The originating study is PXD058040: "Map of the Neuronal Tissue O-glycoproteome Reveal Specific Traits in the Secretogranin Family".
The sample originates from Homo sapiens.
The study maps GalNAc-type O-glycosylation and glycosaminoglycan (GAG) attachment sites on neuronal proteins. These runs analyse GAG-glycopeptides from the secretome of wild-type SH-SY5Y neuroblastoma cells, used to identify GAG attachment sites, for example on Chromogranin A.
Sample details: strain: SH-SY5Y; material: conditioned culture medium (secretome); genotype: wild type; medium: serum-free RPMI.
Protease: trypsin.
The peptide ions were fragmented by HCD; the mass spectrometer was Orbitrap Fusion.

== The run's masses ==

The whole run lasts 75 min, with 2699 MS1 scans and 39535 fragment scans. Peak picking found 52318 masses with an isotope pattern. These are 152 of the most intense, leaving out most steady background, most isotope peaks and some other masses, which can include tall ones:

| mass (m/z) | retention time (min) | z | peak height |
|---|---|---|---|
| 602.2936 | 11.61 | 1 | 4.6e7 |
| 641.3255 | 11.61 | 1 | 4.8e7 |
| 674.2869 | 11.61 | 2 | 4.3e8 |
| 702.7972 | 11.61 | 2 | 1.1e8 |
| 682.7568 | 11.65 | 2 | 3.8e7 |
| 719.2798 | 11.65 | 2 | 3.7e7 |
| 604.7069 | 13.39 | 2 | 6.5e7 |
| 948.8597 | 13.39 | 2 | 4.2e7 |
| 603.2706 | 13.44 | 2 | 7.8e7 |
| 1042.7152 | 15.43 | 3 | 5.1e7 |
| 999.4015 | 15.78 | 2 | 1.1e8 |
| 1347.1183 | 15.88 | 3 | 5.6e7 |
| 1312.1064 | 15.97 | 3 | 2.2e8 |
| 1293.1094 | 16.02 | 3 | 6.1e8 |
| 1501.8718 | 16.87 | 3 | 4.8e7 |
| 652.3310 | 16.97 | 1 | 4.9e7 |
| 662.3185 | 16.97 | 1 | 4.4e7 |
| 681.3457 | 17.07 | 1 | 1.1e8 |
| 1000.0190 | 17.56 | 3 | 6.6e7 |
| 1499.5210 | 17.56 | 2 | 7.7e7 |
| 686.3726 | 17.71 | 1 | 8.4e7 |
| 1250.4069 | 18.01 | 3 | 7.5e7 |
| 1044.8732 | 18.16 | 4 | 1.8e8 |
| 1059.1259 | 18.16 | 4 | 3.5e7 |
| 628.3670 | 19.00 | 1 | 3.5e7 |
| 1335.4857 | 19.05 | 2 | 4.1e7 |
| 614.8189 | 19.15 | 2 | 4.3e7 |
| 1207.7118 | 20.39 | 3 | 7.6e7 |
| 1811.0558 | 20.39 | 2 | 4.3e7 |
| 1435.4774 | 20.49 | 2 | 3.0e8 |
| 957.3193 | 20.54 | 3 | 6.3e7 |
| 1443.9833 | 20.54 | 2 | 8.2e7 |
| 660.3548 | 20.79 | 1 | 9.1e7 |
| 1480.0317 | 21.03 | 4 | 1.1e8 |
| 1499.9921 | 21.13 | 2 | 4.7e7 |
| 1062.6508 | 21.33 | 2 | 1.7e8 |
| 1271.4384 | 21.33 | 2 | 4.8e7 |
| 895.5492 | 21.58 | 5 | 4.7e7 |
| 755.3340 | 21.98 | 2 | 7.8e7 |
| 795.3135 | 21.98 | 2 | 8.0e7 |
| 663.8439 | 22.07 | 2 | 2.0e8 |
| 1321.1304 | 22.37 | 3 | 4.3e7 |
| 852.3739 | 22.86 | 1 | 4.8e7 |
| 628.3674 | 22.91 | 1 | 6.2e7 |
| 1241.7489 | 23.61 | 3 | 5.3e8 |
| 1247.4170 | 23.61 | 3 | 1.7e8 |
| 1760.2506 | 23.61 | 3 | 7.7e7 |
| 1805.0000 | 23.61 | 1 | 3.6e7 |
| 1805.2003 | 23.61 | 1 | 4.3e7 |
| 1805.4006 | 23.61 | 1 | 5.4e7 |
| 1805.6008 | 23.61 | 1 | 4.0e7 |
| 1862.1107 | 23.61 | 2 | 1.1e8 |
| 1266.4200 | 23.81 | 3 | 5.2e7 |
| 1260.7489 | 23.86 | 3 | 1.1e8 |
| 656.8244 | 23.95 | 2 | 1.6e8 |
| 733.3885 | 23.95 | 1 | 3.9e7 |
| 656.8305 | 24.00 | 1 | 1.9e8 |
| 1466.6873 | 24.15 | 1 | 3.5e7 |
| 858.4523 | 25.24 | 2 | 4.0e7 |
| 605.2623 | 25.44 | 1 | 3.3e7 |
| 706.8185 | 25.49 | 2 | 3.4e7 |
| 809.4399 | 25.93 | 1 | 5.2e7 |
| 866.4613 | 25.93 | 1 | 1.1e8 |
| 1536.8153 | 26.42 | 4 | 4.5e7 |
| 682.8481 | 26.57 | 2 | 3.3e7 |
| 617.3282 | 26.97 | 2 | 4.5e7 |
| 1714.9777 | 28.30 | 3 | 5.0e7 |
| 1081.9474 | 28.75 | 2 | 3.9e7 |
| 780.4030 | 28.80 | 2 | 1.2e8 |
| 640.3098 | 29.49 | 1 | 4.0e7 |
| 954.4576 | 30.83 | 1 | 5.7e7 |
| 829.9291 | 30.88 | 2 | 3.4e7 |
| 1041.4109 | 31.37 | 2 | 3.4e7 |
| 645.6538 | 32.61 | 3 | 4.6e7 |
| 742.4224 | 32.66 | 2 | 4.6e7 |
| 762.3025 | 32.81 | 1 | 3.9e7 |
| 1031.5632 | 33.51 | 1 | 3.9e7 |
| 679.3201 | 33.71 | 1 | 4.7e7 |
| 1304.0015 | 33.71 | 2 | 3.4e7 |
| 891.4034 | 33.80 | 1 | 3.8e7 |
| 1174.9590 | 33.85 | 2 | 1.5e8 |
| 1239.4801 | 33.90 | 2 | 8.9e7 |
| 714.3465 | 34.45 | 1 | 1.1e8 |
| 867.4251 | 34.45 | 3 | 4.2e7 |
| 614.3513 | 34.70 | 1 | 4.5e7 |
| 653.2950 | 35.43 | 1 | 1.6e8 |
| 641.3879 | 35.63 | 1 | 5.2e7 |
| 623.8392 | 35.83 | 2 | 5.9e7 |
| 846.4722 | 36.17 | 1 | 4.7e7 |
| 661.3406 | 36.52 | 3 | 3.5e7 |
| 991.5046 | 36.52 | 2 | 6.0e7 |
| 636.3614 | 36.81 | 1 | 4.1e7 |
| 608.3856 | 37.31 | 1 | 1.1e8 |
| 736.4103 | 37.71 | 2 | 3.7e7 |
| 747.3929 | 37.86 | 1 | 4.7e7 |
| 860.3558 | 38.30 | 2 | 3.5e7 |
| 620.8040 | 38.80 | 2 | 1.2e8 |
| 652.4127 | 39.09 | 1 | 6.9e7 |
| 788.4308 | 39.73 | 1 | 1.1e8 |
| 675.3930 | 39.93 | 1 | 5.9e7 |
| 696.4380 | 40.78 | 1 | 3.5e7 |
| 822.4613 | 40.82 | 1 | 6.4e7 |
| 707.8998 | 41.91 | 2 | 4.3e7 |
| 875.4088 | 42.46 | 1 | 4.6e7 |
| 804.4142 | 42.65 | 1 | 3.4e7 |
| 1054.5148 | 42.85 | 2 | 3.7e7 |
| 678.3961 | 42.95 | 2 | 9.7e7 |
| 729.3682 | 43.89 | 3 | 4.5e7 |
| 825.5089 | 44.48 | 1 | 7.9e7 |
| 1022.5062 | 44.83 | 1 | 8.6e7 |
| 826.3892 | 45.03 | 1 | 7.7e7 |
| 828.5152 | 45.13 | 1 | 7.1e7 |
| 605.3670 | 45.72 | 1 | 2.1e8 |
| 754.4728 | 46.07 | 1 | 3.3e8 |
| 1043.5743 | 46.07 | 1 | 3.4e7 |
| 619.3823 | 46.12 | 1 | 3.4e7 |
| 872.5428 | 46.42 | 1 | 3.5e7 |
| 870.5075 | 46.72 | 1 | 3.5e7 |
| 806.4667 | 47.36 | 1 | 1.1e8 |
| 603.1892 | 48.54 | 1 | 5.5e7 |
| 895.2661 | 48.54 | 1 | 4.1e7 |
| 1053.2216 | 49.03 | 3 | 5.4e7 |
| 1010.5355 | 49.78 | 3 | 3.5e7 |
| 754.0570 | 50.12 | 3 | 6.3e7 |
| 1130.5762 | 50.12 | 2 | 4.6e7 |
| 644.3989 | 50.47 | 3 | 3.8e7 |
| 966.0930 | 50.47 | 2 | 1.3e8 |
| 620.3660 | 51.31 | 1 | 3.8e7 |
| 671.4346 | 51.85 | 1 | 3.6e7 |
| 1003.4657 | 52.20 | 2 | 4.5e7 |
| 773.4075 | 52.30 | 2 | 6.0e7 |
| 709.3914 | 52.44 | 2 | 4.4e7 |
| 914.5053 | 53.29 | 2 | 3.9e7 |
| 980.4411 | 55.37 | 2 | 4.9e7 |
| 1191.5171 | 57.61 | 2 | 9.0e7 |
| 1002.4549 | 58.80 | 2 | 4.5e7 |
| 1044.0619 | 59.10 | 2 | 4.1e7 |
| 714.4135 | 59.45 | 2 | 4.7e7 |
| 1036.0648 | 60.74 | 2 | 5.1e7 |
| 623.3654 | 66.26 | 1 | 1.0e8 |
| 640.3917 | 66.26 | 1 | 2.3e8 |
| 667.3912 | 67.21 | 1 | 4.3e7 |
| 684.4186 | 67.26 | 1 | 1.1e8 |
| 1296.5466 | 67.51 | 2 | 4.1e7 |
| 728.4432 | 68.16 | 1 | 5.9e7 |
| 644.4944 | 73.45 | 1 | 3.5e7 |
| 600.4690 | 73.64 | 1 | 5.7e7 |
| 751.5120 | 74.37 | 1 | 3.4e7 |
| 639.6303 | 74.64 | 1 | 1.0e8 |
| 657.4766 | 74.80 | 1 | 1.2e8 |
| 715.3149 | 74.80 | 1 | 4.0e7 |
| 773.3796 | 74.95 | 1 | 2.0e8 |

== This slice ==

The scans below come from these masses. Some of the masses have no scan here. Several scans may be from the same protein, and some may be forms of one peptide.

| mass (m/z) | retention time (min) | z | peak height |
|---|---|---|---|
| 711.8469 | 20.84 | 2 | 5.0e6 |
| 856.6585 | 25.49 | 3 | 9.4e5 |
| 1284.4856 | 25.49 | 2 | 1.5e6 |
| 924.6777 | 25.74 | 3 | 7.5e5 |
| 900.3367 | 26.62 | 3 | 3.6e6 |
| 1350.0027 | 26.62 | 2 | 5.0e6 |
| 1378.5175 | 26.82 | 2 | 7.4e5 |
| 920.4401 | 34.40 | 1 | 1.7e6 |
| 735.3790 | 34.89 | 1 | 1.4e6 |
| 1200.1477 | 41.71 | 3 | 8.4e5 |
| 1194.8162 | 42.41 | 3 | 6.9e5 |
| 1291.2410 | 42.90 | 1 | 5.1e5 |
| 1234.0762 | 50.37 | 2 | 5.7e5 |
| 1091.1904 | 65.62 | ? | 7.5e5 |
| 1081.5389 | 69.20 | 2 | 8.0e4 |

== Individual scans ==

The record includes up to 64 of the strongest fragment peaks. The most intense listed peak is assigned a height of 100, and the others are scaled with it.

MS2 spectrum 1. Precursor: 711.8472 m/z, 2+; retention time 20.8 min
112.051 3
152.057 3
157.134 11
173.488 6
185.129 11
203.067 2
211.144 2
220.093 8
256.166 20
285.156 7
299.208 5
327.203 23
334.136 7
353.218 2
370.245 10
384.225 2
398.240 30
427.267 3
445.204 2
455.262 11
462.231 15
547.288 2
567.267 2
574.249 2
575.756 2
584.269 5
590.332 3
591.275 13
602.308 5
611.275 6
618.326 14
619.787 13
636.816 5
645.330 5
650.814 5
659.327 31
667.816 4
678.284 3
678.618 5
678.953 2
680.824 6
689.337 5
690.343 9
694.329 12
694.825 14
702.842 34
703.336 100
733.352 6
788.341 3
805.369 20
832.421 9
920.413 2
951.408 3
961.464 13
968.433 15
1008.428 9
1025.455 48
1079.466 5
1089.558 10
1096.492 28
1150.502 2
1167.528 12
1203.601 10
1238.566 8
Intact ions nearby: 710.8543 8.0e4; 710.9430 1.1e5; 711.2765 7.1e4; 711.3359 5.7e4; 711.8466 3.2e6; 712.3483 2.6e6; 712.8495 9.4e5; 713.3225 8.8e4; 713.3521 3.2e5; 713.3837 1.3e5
Peak annotations:
220.093: y2 +NS
334.136: y3 +N
462.231: y4 +K
591.275: y5 +E
690.343: y6 +V
805.369: y7 +D
968.433: y8 +Y
1025.455: y9 +G
1096.492: y10 +A
1167.528: y11 +A
584.269: y11 2+
1238.566: y12 +A
619.787: y12 2+
185.129: b2 +AL
256.166: b3 +A
327.203: b4 +A
398.240: b5 +A
455.262: b6 +G
618.326: b7 +Y
733.352: b8 +D
832.421: b9 +V
961.464: b10 +E
1089.558: b11 +K
1203.601: b12 +N
602.308: b12 2+
659.327: b13 2+ +N
203.067: y2-NH3
445.204: y4-NH3
574.249: y5-NH3
788.341: y7-NH3
951.408: y8-NH3
1008.428: y9-NH3
1079.466: y10-NH3
1150.502: y11-NH3
575.756: y11-NH3 2+
611.275: y12-NH3 2+
667.816: y13-NH3 2+
650.814: b13-NH3 2+
157.134: a2
299.208: a4
370.245: a5
427.267: a6
590.332: a7
702.842: precursor-H2O 2+
703.336: precursor-NH3 2+
Best match: ALAAAGYDVEKNNS
Assignment confidence: 0.99

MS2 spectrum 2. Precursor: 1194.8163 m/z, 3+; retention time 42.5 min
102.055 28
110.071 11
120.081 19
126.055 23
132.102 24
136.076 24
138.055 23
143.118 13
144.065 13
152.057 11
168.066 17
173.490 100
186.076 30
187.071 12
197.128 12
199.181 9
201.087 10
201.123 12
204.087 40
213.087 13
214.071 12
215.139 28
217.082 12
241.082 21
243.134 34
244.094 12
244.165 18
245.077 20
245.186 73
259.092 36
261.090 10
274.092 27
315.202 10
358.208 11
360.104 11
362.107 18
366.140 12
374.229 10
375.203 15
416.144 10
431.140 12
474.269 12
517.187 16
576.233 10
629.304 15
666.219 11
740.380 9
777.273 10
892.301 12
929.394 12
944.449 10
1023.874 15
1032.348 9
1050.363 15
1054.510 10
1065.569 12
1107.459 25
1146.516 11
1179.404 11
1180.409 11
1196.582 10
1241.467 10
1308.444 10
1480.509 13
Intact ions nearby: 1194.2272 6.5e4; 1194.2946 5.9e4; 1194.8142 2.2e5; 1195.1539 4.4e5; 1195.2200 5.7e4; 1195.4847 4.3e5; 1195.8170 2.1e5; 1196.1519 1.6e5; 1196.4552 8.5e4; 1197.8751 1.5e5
Peak annotations:
132.102: y1 +I
245.186: y2 +L
374.229: y3 +E
261.090: b2 +ME
777.273: b8
892.301: b9 +D
1050.363: b11 +SA
1179.404: b12 +E
1308.444: b13 +E
1480.509: b15 +GD
1032.348: b11-H2O
102.055: E immonium
1180.409: b12 isotope
Best match: MESEGGADDSAEEGDLLDDDDNEDRGDDQLELI
Assignment confidence: 0.90

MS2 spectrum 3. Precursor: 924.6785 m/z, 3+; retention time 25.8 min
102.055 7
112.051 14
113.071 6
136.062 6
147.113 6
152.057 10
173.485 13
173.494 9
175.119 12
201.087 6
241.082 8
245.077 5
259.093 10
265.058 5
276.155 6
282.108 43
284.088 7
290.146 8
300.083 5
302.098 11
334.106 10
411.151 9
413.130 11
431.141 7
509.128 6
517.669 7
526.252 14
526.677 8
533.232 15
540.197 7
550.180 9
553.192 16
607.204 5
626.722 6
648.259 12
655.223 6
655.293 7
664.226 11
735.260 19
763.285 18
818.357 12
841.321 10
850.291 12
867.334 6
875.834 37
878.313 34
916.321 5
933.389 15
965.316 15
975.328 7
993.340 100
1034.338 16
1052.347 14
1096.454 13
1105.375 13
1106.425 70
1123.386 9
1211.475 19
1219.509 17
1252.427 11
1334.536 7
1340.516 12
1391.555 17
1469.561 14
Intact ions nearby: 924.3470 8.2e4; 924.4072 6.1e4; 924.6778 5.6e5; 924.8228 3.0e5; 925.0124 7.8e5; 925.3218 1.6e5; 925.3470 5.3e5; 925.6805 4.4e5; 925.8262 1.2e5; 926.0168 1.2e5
Peak annotations:
175.119: y1 +R
290.146: y2 +D
533.232: y4 +NE
648.259: y5 +D
763.285: y6 +D
878.313: y7 +D
993.340: y8 +D
1106.425: y9 +L
1219.509: y10 +L
1334.536: y11 +D
1391.555: y12 +G
334.106: b2 +(cam)-M(ox)E
550.180: b4 +SE
607.204: b5 +G
664.226: b6 +G
735.260: b7 +A
850.291: b8 +D
965.316: b9 +D
1052.347: b10 +S
1123.386: b11 +A
1252.427: b12 +E
975.328: y8-H2O
1034.338: b10-H2O
1105.375: b11-H2O
201.087: int AE
241.082: int EE-H2O
245.077: int ED
259.093: int EE
302.098: int ADD
431.141: int EEGD
102.055: E immonium
Best match: (cam)-M(ox)ESEGGADDSAEEGDLLDDDDNEDR
Assignment confidence: 0.50
Alternative assignments: M(ox)E(cam)SEGGADDSAEEGDLLDDDDNEDR, 0.20

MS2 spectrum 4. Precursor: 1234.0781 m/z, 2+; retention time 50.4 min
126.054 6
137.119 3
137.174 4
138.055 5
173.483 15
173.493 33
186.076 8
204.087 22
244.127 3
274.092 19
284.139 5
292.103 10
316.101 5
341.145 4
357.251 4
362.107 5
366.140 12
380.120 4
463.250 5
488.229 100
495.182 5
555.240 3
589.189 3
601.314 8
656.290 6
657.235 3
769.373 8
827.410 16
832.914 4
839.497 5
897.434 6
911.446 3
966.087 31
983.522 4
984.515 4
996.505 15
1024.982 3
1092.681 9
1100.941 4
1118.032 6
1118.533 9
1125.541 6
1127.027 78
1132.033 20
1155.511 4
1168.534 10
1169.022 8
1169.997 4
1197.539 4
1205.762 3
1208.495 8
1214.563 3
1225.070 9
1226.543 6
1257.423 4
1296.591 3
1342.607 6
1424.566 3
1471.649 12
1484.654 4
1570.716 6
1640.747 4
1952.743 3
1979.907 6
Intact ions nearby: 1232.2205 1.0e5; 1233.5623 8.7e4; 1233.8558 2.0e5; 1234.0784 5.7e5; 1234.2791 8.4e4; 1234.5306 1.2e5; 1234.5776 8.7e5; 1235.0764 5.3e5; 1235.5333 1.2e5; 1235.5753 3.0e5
Peak annotations:
488.229: y3 +PWW
601.314: y4 +L
827.410: y6 +PE
983.522: y7 +R
1342.607: y10 +EDD
1471.649: y11 +E
1570.716: y12 +V
1127.027: y18 2+
555.240: b5
656.290: b6 +T
769.373: b7 +L
897.434: b8 +Q
996.505: b9 +V
1125.541: b10 +E
1484.654: b13 +EDD
1640.747: b14 +R
1979.907: b17 +PEL
1132.033: b19 2+ +PW
1118.032: y18-H2O 2+
1225.070: precursor-H2O 2+
284.139: int PW
341.145: int PNE
1118.533: y18-H2O 2+ isotope
Best match: DVPNETLQVEEDDRPELPWW
Assignment confidence: 0.99

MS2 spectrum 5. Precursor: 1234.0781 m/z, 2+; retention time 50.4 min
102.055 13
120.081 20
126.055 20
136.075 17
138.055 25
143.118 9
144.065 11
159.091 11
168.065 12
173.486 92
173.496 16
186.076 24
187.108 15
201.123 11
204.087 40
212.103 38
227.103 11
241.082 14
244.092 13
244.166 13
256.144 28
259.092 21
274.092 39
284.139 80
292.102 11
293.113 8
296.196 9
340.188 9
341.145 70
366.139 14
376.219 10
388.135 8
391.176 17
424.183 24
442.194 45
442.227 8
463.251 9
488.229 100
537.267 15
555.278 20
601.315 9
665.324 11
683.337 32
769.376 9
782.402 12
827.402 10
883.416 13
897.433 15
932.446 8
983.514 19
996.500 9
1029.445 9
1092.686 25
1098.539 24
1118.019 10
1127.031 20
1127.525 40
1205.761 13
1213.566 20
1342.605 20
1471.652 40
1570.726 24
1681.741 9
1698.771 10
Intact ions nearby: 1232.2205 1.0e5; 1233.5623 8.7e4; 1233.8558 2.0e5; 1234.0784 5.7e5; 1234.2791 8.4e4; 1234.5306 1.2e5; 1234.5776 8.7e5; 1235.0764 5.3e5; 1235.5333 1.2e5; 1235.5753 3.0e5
The same precursor as scan 4 and at about the same time. Recurring here: scan 4's y3, y4, y6, y7, y10, y11, y12 and y18 2+.
Peak annotations:
391.176: y2 +WW
488.229: y3 +P
601.315: y4 +L
827.402: y6 +PE
983.514: y7 +R
1098.539: y8 +D
1213.566: y9 +D
1342.605: y10 +E
1471.652: y11 +E
1570.726: y12 +V
1698.771: y13 +Q
1127.031: y18 2+
769.376: b7
897.433: b8 +Q
996.500: b9 +V
1681.741: y13-NH3
1118.019: y18-H2O 2+
187.108: a2
340.188: int PEL
341.145: int PNE
442.194: int PNET
555.278: int PNETL
683.337: int PNETLQ
102.055: E immonium
159.091: W immonium
1127.525: y18 2+ isotope
Best match: DVPNETLQVEEDDRPELPWW
Assignment confidence: 0.99

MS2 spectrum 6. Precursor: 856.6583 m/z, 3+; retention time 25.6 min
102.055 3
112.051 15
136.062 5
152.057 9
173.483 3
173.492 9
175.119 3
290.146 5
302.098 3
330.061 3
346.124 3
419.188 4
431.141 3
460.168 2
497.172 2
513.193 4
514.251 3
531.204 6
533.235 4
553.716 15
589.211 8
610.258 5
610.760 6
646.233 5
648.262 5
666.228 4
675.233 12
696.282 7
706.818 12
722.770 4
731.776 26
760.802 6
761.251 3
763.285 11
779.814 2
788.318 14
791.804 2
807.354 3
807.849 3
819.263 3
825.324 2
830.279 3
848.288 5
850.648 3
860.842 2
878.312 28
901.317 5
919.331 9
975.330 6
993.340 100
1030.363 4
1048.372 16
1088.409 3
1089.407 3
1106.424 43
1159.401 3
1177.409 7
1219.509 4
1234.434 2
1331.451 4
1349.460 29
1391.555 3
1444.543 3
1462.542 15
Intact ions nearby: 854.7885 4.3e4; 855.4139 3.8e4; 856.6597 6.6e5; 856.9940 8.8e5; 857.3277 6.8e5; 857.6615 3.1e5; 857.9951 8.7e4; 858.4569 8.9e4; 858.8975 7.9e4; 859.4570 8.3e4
Peak annotations:
175.119: y1 +R
290.146: y2 +D
419.188: y3 +E
533.235: y4 +N
648.262: y5 +D
763.285: y6 +D
878.312: y7 +D
993.340: y8 +D
497.172: y8 2+
1106.424: y9 +L
553.716: y9 2+
1219.509: y10 +L
610.258: y10 2+
1391.555: y12 +GD
696.282: y12 2+
760.802: y13 2+ +E
825.324: y14 2+ +E
860.842: y15 2+ +A
346.124: b3 +ESE
460.168: b5 +GG
531.204: b6 +A
646.233: b7 +D
761.251: b8 +D
848.288: b9 +S
919.331: b10 +A
1048.372: b11 +E
1177.409: b12 +E
1234.434: b13 +G
1349.460: b14 +D
1462.542: b15 +L
975.330: y8-H2O
1088.409: y9-H2O
1089.407: y9-NH3
513.193: b6-H2O
830.279: b9-H2O
901.317: b10-H2O
1030.363: b11-H2O
1159.401: b12-H2O
1331.451: b14-H2O
1444.543: b15-H2O
102.055: a1
850.648: precursor-H2O 3+
302.098: int ADD
431.141: int EEGD
610.760: y10 2+ isotope
Best match: ESEGGADDSAEEGDLLDDDDNEDR
Assignment confidence: 0.99

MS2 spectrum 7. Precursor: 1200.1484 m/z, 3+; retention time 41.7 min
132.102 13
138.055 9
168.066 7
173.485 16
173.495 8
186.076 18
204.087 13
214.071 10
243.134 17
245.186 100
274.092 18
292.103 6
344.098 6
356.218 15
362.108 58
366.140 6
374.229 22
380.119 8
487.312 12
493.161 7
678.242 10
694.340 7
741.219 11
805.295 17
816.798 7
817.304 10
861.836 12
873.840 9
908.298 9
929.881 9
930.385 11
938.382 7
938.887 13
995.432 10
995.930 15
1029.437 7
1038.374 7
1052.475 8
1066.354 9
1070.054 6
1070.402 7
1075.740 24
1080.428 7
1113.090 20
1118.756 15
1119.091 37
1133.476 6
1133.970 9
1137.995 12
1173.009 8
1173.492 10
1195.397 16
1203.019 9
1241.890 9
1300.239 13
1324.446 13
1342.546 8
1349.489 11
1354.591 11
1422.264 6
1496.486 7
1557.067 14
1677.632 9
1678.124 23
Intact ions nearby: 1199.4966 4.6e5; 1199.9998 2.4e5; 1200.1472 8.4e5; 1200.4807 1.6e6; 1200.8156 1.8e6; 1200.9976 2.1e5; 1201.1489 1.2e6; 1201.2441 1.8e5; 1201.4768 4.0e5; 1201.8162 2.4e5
Relative to scan 2, this peptide measures about 16.00 Da heavier. Shared peaks include that scan's y1, y2 and y3. Moved by the same mass: that scan's b9 to 908.298, b11 to 1066.354, b12 to 1195.397, b13 to 1324.446, b15 to 1496.486.
Peak annotations:
132.102: y1 +I
245.186: y2 +L
374.229: y3 +E
487.312: y4 +L
938.887: y16 2+
995.432: y17 2+ +L
1137.995: y20 2+ +GDL
493.161: b4
678.242: b7 +GGA
908.298: b9 +DD
1066.354: b11 +SA
1195.397: b12 +E
1324.446: b13 +E
1496.486: b15 +GD
1677.632: b31 2+
356.218: y3-H2O
929.881: y16-H2O 2+
930.385: y16-NH3 2+
1038.374: a11
995.930: y17 2+ isotope
1678.124: b31 2+ isotope
Best match: M(ox)ESEGGADDSAEEGDLLDDDDNEDRGDDQLELI
Assignment confidence: 0.90

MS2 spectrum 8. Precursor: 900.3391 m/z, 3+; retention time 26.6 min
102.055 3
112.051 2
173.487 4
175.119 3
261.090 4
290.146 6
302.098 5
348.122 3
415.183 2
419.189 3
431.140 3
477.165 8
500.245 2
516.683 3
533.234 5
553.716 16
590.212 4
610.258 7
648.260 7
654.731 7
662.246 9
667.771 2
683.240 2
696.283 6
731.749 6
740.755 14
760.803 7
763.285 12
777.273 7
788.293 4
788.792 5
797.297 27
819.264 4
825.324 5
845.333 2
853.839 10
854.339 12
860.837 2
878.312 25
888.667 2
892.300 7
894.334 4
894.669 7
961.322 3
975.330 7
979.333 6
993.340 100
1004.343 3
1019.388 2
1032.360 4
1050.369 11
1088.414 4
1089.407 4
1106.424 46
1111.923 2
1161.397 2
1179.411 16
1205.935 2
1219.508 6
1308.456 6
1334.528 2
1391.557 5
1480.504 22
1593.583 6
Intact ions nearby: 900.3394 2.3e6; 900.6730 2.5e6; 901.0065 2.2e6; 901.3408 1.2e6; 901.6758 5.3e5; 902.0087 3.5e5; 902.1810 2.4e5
Compared with scan 6, the neutral mass is about 131.04 Da heavier. The peaks in common include scan 6's y9 2+, y10, y10 2+, y12, y12 2+, y13 2+, y14 2+ and y15 2+. Shifted by that mass: scan 6's b3 to 477.165 (b4 here), b6 to 662.246 (b7 here), b7 to 777.273 (b8 here), b8 to 892.300 (b9 here), b9 to 979.333 (b10 here).
Peak annotations:
175.119: y1 +R
290.146: y2 +D
419.189: y3 +E
533.234: y4 +N
648.260: y5 +D
763.285: y6 +D
878.312: y7 +D
993.340: y8 +D
1106.424: y9 +L
553.716: y9 2+
1219.508: y10 +L
610.258: y10 2+
1334.528: y11 +D
667.771: y11 2+
1391.557: y12 +G
696.283: y12 2+
760.803: y13 2+ +E
825.324: y14 2+ +E
860.837: y15 2+ +A
1019.388: y18 2+ +DDS
1111.923: y21 2+ +GGA
261.090: b2 +ME
348.122: b3 +S
477.165: b4 +E
662.246: b7 +GGA
777.273: b8 +D
892.300: b9 +D
979.333: b10 +S
1050.369: b11 +A
1179.411: b12 +E
1308.456: b13 +E
1480.504: b15 +GD
1593.583: b16 +L
975.330: y8-H2O
1088.414: y9-H2O
1089.407: y9-NH3
961.322: b10-H2O
1032.360: b11-H2O
1161.397: b12-H2O
894.334: precursor-H2O 3+
894.669: precursor-NH3 3+
302.098: int ADD
415.183: int EGDL
431.140: int EEGD
102.055: E immonium
Best match: MESEGGADDSAEEGDLLDDDDNEDR
Assignment confidence: 0.99

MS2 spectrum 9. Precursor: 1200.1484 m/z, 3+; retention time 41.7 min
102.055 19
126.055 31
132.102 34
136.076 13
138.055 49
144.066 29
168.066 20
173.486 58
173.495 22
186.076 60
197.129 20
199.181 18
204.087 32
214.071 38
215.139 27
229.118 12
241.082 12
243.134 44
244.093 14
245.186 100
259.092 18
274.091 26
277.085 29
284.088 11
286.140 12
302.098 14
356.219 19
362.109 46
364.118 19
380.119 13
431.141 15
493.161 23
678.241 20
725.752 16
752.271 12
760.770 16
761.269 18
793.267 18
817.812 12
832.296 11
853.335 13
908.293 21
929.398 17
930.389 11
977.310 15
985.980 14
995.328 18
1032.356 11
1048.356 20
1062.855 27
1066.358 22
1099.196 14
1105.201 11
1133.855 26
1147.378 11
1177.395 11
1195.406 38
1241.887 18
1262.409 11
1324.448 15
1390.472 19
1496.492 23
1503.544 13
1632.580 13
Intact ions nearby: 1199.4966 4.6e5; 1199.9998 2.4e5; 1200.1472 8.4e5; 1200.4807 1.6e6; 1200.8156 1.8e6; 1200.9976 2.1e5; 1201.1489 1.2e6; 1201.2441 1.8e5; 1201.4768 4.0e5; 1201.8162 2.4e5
The same precursor as scan 7 and at about the same time. Shared peaks include that scan's b7, b9, b11, b12, b13, b15, y1 and y2.
Peak annotations:
132.102: y1 +I
245.186: y2 +L
277.085: b2 +M(ox)E
364.118: b3 +S
493.161: b4 +E
678.241: b7 +GGA
793.267: b8 +D
908.293: b9 +D
995.328: b10 +S
1066.358: b11 +A
1195.406: b12 +E
1324.448: b13 +E
1496.492: b15 +GD
356.219: y3-H2O
977.310: b10-H2O
1048.356: b11-H2O
1177.395: b12-H2O
244.093: int EGG
286.140: int GDL
302.098: int ADD
431.141: int EEGD
102.055: E immonium
Best match: M(ox)ESEGGADDSAEEGDLLDDDDNEDRGDDQLELI
Assignment confidence: 0.90

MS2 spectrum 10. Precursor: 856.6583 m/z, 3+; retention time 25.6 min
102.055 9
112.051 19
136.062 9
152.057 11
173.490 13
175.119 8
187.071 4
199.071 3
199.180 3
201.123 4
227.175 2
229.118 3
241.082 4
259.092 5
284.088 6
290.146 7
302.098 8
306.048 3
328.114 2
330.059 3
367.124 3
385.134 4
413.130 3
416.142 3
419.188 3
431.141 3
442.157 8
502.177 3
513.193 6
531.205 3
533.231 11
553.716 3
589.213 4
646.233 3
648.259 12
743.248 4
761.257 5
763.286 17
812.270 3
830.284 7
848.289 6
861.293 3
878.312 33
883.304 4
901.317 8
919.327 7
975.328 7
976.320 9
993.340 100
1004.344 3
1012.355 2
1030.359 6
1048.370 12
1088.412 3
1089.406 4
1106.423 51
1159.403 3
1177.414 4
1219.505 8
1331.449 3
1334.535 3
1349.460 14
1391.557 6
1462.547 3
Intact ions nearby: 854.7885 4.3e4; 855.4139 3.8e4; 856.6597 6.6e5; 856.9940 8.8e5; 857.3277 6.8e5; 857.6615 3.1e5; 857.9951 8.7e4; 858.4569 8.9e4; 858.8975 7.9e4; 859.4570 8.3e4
The same precursor as scan 6 and at about the same time. Recurring here: scan 6's y5, y6, y7, y8, y9, y9 2+, y10 and y12.
Peak annotations:
175.119: y1 +R
290.146: y2 +D
419.188: y3 +E
533.231: y4 +N
648.259: y5 +D
763.286: y6 +D
878.312: y7 +D
993.340: y8 +D
1106.423: y9 +L
553.716: y9 2+
1219.505: y10 +L
1334.535: y11 +D
1391.557: y12 +G
531.205: b6
646.233: b7 +D
761.257: b8 +D
848.289: b9 +S
919.327: b10 +A
1048.370: b11 +E
1177.414: b12 +E
1349.460: b14 +GD
1462.547: b15 +L
861.293: y7-NH3
975.328: y8-H2O
976.320: y8-NH3
1088.412: y9-H2O
1089.406: y9-NH3
199.071: b2-H2O
328.114: b3-H2O
385.134: b4-H2O
442.157: b5-H2O
513.193: b6-H2O
743.248: b8-H2O
830.284: b9-H2O
901.317: b10-H2O
1030.359: b11-H2O
1159.403: b12-H2O
1331.449: b14-H2O
102.055: a1
187.071: int EG
199.180: int LL-CO
201.123: int DL-CO
227.175: int LL
229.118: int DL
241.082: int EE-H2O
259.092: int EE
302.098: int ADD
431.141: int EEGD
Best match: ESEGGADDSAEEGDLLDDDDNEDR
Assignment confidence: 0.99

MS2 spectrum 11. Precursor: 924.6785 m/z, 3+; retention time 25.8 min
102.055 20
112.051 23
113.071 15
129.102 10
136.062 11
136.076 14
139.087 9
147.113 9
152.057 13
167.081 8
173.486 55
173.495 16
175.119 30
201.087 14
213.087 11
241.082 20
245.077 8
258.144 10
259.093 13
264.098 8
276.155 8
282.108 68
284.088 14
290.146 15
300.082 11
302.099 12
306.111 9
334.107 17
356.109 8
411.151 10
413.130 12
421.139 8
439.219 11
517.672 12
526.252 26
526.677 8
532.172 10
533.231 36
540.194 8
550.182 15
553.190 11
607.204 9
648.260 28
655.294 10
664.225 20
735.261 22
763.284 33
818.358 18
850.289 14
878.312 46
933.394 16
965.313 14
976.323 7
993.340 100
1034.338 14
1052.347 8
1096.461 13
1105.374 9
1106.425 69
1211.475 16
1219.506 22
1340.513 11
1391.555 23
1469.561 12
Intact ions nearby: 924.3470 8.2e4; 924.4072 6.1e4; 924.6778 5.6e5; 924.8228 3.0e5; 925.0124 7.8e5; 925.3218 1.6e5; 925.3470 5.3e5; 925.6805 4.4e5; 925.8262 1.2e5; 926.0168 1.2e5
Relative to scan 8, this peptide measures about 73.02 Da heavier. Recurring here: scan 8's y4, y5, y6, y7, y8, y9, y10 and y12. Moved by the same mass: scan 8's b2 to 334.107, b3 to 421.139, b4 to 550.182, b7 to 735.261, b8 to 850.289.
Peak annotations:
175.119: y1 +R
290.146: y2 +D
533.231: y4 +NE
648.260: y5 +D
763.284: y6 +D
878.312: y7 +D
993.340: y8 +D
1106.425: y9 +L
1219.506: y10 +L
1391.555: y12 +GD
334.107: b2 +(cam)-M(ox)E
421.139: b3 +S
550.182: b4 +E
607.204: b5 +G
664.225: b6 +G
735.261: b7 +A
850.289: b8 +D
965.313: b9 +D
1052.347: b10 +S
532.172: b4-H2O
1034.338: b10-H2O
1105.374: b11-H2O
306.111: a2
201.087: int AE
241.082: int EE-H2O
245.077: int ED
259.093: int EE
302.099: int ADD
102.055: E immonium
Best match: (cam)-M(ox)ESEGGADDSAEEGDLLDDDDNEDR
Assignment confidence: 0.70

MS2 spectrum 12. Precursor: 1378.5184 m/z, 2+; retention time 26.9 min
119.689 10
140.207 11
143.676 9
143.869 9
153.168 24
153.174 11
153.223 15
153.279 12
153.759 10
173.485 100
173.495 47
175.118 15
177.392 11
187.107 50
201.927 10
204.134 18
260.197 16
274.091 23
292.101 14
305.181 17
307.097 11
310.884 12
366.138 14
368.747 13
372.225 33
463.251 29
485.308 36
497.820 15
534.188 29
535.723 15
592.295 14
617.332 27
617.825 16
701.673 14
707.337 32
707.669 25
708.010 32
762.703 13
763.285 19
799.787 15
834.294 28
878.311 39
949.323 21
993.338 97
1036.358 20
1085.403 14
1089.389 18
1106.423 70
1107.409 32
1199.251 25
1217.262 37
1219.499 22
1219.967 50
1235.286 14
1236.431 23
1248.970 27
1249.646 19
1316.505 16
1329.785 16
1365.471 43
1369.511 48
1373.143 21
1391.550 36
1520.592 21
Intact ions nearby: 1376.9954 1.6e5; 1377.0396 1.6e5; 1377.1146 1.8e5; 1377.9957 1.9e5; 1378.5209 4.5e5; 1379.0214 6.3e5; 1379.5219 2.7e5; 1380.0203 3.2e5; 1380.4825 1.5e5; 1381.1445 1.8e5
Compared with scan 8, this peptide measures about 57.03 Da heavier. Shared peaks include that scan's y1, y6, y7, y8, y9, y10 and y12. Moved by the same mass: that scan's b4 to 534.188, b8 to 834.294, b9 to 949.323, b10 to 1036.358, b11 to 1107.409.
Peak annotations:
175.118: y1 +R
763.285: y6
878.311: y7 +D
993.338: y8 +D
1106.423: y9 +L
1219.499: y10 +L
1391.550: y12 +GD
1520.592: y13 +E
1219.967: y23 2+
534.188: b4
834.294: b8
949.323: b9 +D
1036.358: b10 +S
1107.409: b11 +A
1236.431: b12 +E
1365.471: b13 +E
1316.505: y11-H2O
1089.389: b11-H2O
1369.511: precursor-H2O 2+
Best match: (cam)-MESEGGADDSAEEGDLLDDDDNEDR
Assignment confidence: 0.60

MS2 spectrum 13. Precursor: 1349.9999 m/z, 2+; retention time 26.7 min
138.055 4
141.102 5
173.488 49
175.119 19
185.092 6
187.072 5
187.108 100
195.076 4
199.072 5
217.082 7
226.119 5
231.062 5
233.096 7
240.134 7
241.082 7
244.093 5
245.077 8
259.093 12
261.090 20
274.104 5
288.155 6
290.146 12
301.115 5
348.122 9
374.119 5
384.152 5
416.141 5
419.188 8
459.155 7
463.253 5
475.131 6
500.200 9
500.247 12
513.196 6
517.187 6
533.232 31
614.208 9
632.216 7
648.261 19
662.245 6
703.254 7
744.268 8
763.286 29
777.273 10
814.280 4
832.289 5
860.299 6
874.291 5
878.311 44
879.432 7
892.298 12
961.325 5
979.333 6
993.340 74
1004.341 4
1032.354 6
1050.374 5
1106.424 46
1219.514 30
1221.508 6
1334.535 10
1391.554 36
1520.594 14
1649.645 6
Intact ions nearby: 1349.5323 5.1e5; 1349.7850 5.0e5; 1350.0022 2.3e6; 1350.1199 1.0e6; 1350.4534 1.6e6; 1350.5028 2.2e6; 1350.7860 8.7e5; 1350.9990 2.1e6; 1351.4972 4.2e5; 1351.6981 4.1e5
Same neutral mass as scan 8, at another charge and at about the same time. The peaks in common include that scan's y5, y6, y7, y8, y9, y10, y11 and y12.
Peak annotations:
175.119: y1 +R
290.146: y2 +D
419.188: y3 +E
533.232: y4 +N
648.261: y5 +D
763.286: y6 +D
878.311: y7 +D
993.340: y8 +D
1106.424: y9 +L
1219.514: y10 +L
1334.535: y11 +D
1391.554: y12 +G
1520.594: y13 +E
1649.645: y14 +E
261.090: b2 +ME
348.122: b3 +S
662.245: b7
777.273: b8 +D
892.298: b9 +D
979.333: b10 +S
1050.374: b11 +A
860.299: y7-H2O
459.155: b4-H2O
874.291: b9-H2O
961.325: b10-H2O
1032.354: b11-H2O
233.096: a2
187.072: int EG
199.072: int ES-H2O
217.082: int ES
231.062: int DD
241.082: int EE-H2O
244.093: int NE
245.077: int ED
259.093: int EE
274.104: int SEG
301.115: int GGAD
Best match: MESEGGADDSAEEGDLLDDDDNEDR
Assignment confidence: 0.99

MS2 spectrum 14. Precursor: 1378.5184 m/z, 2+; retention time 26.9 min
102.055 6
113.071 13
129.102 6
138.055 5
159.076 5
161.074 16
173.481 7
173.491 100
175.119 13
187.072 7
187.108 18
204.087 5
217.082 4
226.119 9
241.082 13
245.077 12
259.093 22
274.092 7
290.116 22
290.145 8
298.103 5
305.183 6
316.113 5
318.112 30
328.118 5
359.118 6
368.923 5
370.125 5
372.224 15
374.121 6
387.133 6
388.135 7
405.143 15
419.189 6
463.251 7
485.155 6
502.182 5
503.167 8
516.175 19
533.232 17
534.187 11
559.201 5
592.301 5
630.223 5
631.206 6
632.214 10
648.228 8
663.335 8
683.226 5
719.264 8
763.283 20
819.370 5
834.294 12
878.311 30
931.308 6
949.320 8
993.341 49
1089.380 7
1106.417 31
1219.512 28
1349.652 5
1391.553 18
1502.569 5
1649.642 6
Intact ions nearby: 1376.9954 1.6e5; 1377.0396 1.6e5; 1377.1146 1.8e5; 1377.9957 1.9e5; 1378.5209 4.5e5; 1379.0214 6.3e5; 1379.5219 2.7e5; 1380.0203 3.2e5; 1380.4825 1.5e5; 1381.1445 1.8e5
Against scan 8, this peptide measures about 57.03 Da heavier. The peaks in common include that scan's y3, y4, y6, y7, y8, y9, y10 and y12. Shifted by that mass: that scan's b2 to 318.112, b3 to 405.143, b4 to 534.187, b7 to 719.264, b8 to 834.294.
Peak annotations:
175.119: y1 +R
290.145: y2 +D
419.189: y3 +E
533.232: y4 +N
763.283: y6 +DD
878.311: y7 +D
993.341: y8 +D
1106.417: y9 +L
1219.512: y10 +L
1391.553: y12 +GD
1649.642: y14 +EE
318.112: b2 +(cam)-ME
405.143: b3 +S
534.187: b4 +E
648.228: b6 +GG
719.264: b7 +A
834.294: b8 +D
949.320: b9 +D
387.133: b3-H2O
516.175: b4-H2O
630.223: b6-H2O
931.308: b9-H2O
1089.380: b11-H2O
161.074: a1
290.116: a2
159.076: int SA
187.072: int EG
217.082: int ES
241.082: int EE-H2O
245.077: int ED
259.093: int EE
298.103: int EEG-H2O
316.113: int EEG
359.118: int DNE
102.055: E immonium
Best match: (cam)-MESEGGADDSAEEGDLLDDDDNEDR
Assignment confidence: 0.70

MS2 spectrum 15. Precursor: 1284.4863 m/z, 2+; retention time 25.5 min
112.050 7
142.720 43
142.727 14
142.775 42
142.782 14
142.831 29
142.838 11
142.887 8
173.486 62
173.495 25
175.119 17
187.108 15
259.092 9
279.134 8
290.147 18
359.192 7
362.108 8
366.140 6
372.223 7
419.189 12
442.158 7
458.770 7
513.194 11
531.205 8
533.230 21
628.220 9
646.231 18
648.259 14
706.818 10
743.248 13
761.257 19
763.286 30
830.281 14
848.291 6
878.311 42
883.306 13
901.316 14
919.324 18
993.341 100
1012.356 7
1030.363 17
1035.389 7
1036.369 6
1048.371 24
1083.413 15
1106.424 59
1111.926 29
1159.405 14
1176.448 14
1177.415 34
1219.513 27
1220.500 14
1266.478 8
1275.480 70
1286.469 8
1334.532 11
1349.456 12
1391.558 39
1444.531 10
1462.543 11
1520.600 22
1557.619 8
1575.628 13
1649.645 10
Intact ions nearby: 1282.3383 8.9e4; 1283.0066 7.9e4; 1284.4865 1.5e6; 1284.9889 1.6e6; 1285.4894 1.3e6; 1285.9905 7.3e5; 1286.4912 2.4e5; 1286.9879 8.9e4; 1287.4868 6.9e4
Same neutral mass as scan 6, in a different charge state and at about the same time. Recurring here: scan 6's y4, y5, y6, y7, y8, y9, y10 and y12.
Peak annotations:
175.119: y1 +R
290.147: y2 +D
419.189: y3 +E
533.230: y4 +N
648.259: y5 +D
763.286: y6 +D
878.311: y7 +D
993.341: y8 +D
1106.424: y9 +L
1219.513: y10 +L
1334.532: y11 +D
1391.558: y12 +G
1520.600: y13 +E
1649.645: y14 +E
1083.413: y20 2+
1111.926: y21 2+ +G
1176.448: y22 2+ +E
531.205: b6
646.231: b7 +D
761.257: b8 +D
848.291: b9 +S
919.324: b10 +A
1048.371: b11 +E
1177.415: b12 +E
1349.456: b14 +GD
1462.543: b15 +L
1575.628: b16 +L
442.158: b5-H2O
513.194: b6-H2O
628.220: b7-H2O
743.248: b8-H2O
830.281: b9-H2O
901.316: b10-H2O
1030.363: b11-H2O
1159.405: b12-H2O
1444.531: b15-H2O
1557.619: b16-H2O
1275.480: precursor-H2O 2+
259.092: int EE
Best match: ESEGGADDSAEEGDLLDDDDNEDR
Assignment confidence: 0.99

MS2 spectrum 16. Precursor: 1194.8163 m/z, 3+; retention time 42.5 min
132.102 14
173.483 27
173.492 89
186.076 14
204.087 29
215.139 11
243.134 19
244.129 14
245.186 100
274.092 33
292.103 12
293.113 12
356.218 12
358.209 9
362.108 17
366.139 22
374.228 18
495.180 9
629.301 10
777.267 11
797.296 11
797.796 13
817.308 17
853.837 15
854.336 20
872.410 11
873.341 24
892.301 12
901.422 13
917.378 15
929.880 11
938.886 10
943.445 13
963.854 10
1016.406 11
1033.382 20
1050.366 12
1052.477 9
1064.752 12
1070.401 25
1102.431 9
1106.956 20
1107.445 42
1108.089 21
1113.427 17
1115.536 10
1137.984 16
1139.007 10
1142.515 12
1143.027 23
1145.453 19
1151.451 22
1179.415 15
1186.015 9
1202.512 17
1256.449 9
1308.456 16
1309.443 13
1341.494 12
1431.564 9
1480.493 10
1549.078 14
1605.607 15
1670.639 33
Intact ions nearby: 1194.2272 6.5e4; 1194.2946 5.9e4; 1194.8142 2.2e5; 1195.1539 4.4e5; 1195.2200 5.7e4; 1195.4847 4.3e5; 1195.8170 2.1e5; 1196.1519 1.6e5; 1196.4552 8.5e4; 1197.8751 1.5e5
The same precursor as scan 2 and at about the same time. Shared peaks include that scan's b9, b11, b12, b13, b15, y1, y2 and y3.
Peak annotations:
132.102: y1 +I
245.186: y2 +L
374.228: y3 +E
938.886: y16 2+
1137.984: y20 2+
1202.512: y21 2+ +E
777.267: b8
892.301: b9 +D
1050.366: b11 +SA
1179.415: b12 +E
1308.456: b13 +E
1480.493: b15 +GD
356.218: y3-H2O
929.880: y16-H2O 2+
Best match: MESEGGADDSAEEGDLLDDDDNEDRGDDQLELI
Assignment confidence: 0.90

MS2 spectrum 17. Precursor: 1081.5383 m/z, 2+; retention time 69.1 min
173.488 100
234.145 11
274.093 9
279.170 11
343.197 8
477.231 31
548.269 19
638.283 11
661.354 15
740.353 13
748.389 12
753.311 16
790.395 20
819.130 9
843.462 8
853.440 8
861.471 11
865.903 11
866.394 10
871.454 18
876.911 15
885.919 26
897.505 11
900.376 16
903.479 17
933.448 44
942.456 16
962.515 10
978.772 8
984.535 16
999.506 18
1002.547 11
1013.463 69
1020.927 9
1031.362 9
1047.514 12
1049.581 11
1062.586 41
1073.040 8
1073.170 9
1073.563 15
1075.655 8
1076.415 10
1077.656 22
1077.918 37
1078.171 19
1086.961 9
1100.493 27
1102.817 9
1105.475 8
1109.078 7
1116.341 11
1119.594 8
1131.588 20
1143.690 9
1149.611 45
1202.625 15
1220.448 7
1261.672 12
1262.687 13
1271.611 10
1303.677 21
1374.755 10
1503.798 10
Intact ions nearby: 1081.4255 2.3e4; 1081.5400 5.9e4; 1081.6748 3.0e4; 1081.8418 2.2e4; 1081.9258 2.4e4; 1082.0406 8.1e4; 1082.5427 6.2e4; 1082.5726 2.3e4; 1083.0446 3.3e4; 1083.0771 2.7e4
Peak annotations:
279.170: y2 +LF
1062.586: y10
1149.611: y11 +S
1262.687: y12 +I
638.283: b5
753.311: b6 +D
900.376: b7 +F
1013.463: b8 +I
1100.493: b9 +S
1131.588: y11-H2O
1073.040: precursor-NH3 2+
343.197: int QTL
Best match: FDVFEDFISPTTAAQTLLF
Assignment confidence: 0.90

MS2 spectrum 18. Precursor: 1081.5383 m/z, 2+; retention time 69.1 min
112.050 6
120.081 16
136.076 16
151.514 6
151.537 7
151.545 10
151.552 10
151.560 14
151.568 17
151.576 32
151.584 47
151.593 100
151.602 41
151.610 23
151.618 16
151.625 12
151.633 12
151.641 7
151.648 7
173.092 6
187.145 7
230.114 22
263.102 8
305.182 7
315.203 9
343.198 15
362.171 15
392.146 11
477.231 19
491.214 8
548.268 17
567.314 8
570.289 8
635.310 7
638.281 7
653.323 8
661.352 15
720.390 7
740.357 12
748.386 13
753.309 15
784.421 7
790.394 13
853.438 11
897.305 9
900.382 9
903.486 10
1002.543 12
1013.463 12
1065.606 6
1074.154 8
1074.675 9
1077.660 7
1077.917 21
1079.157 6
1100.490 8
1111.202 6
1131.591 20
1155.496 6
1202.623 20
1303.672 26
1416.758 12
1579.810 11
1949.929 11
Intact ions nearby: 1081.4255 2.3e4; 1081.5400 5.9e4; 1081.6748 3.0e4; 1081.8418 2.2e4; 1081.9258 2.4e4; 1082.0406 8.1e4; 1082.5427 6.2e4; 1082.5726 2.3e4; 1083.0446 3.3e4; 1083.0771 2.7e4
Same precursor as scan 17 and at about the same time. The peaks in common include scan 17's b5, b6, b7, b8 and b9.
Peak annotations:
263.102: b2 +FD
362.171: b3 +V
638.281: b5 +FE
753.309: b6 +D
900.382: b7 +F
1013.463: b8 +I
1100.490: b9 +S
120.081: F immonium
Best match: FDVFEDFISPTTAAQTLLF
Assignment confidence: 0.85

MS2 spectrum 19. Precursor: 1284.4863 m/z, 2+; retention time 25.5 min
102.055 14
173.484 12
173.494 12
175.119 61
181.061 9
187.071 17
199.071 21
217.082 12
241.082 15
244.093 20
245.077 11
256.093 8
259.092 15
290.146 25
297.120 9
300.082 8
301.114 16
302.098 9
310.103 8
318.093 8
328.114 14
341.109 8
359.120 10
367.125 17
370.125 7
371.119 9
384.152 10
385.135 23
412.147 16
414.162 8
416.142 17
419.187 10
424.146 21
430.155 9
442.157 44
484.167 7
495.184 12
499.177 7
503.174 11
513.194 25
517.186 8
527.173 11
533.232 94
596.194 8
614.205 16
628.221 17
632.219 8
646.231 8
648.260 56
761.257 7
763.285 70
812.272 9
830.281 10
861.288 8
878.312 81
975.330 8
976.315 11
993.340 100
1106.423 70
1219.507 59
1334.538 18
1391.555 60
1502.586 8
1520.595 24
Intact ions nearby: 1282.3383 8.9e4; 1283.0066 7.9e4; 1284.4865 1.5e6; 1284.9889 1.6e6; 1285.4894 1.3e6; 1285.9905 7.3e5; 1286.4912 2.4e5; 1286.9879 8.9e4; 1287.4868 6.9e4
The same precursor as scan 15 and at about the same time. Shared peaks include that scan's y6, y7, y8, y9, y10, y11, y12 and y13.
Peak annotations:
175.119: y1 +R
290.146: y2 +D
419.187: y3 +E
533.232: y4 +N
648.260: y5 +D
763.285: y6 +D
878.312: y7 +D
993.340: y8 +D
1106.423: y9 +L
1219.507: y10 +L
1334.538: y11 +D
1391.555: y12 +G
1520.595: y13 +E
217.082: b2 +ES
646.231: b7
761.257: b8 +D
861.288: y7-NH3
975.330: y8-H2O
976.315: y8-NH3
1502.586: y13-H2O
199.071: b2-H2O
328.114: b3-H2O
385.135: b4-H2O
442.157: b5-H2O
513.194: b6-H2O
628.221: b7-H2O
830.281: b9-H2O
102.055: a1
187.071: int EG
241.082: int EE-H2O
244.093: int NE
245.077: int ED
259.092: int EE
300.082: int DDS-H2O
301.114: int GGAD
302.098: int ADD
318.093: int DDS
341.109: int DNE-H2O
359.120: int DNE
Best match: ESEGGADDSAEEGDLLDDDDNEDR
Assignment confidence: 0.99

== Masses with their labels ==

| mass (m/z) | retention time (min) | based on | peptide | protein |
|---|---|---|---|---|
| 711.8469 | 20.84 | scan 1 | ALAAAGYDVEKNNS | H1-4 (or a close relative) |
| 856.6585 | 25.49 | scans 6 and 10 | ESEGGADDSAEEGDLLDDDDNEDR | HNRNPC |
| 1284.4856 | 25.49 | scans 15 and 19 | ESEGGADDSAEEGDLLDDDDNEDR | HNRNPC |
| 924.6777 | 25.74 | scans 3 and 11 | (cam)-M(ox)ESEGGADDSAEEGDLLDDDDNEDR (uncertain) | HNRNPC, if the peptide is right |
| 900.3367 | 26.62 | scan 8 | MESEGGADDSAEEGDLLDDDDNEDR | HNRNPC |
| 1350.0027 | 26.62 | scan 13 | MESEGGADDSAEEGDLLDDDDNEDR | HNRNPC |
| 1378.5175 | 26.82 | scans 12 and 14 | (cam)-MESEGGADDSAEEGDLLDDDDNEDR (uncertain) | HNRNPC, if the peptide is right |
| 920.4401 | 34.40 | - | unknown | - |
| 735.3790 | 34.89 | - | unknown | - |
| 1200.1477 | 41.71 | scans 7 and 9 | M(ox)ESEGGADDSAEEGDLLDDDDNEDRGDDQLELI | HNRNPC |
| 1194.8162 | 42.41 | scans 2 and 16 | MESEGGADDSAEEGDLLDDDDNEDRGDDQLELI | HNRNPC |
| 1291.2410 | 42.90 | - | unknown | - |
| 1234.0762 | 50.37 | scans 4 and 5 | DVPNETLQVEEDDRPELPWW | IPO7 |
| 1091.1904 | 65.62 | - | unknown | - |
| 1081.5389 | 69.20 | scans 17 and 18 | FDVFEDFISPTTAAQTLLF | IPO7 |

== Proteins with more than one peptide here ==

- Scans 2, 6, 7, 8, 9, 10, 13, 15, 16 and 19: 3 peptides of Heterogeneous nuclear ribonucleoproteins C1/C2 (HNRNPC, P07910). These scans cover residues 251-283 of its 306 residues. Scans 3, 11, 12 and 14 may belong here too.
- Scans 4, 5, 17 and 18: 2 peptides of Importin-7 (IPO7, O95373). These scans cover residues 239-258 and 380-398 of its 1038 residues.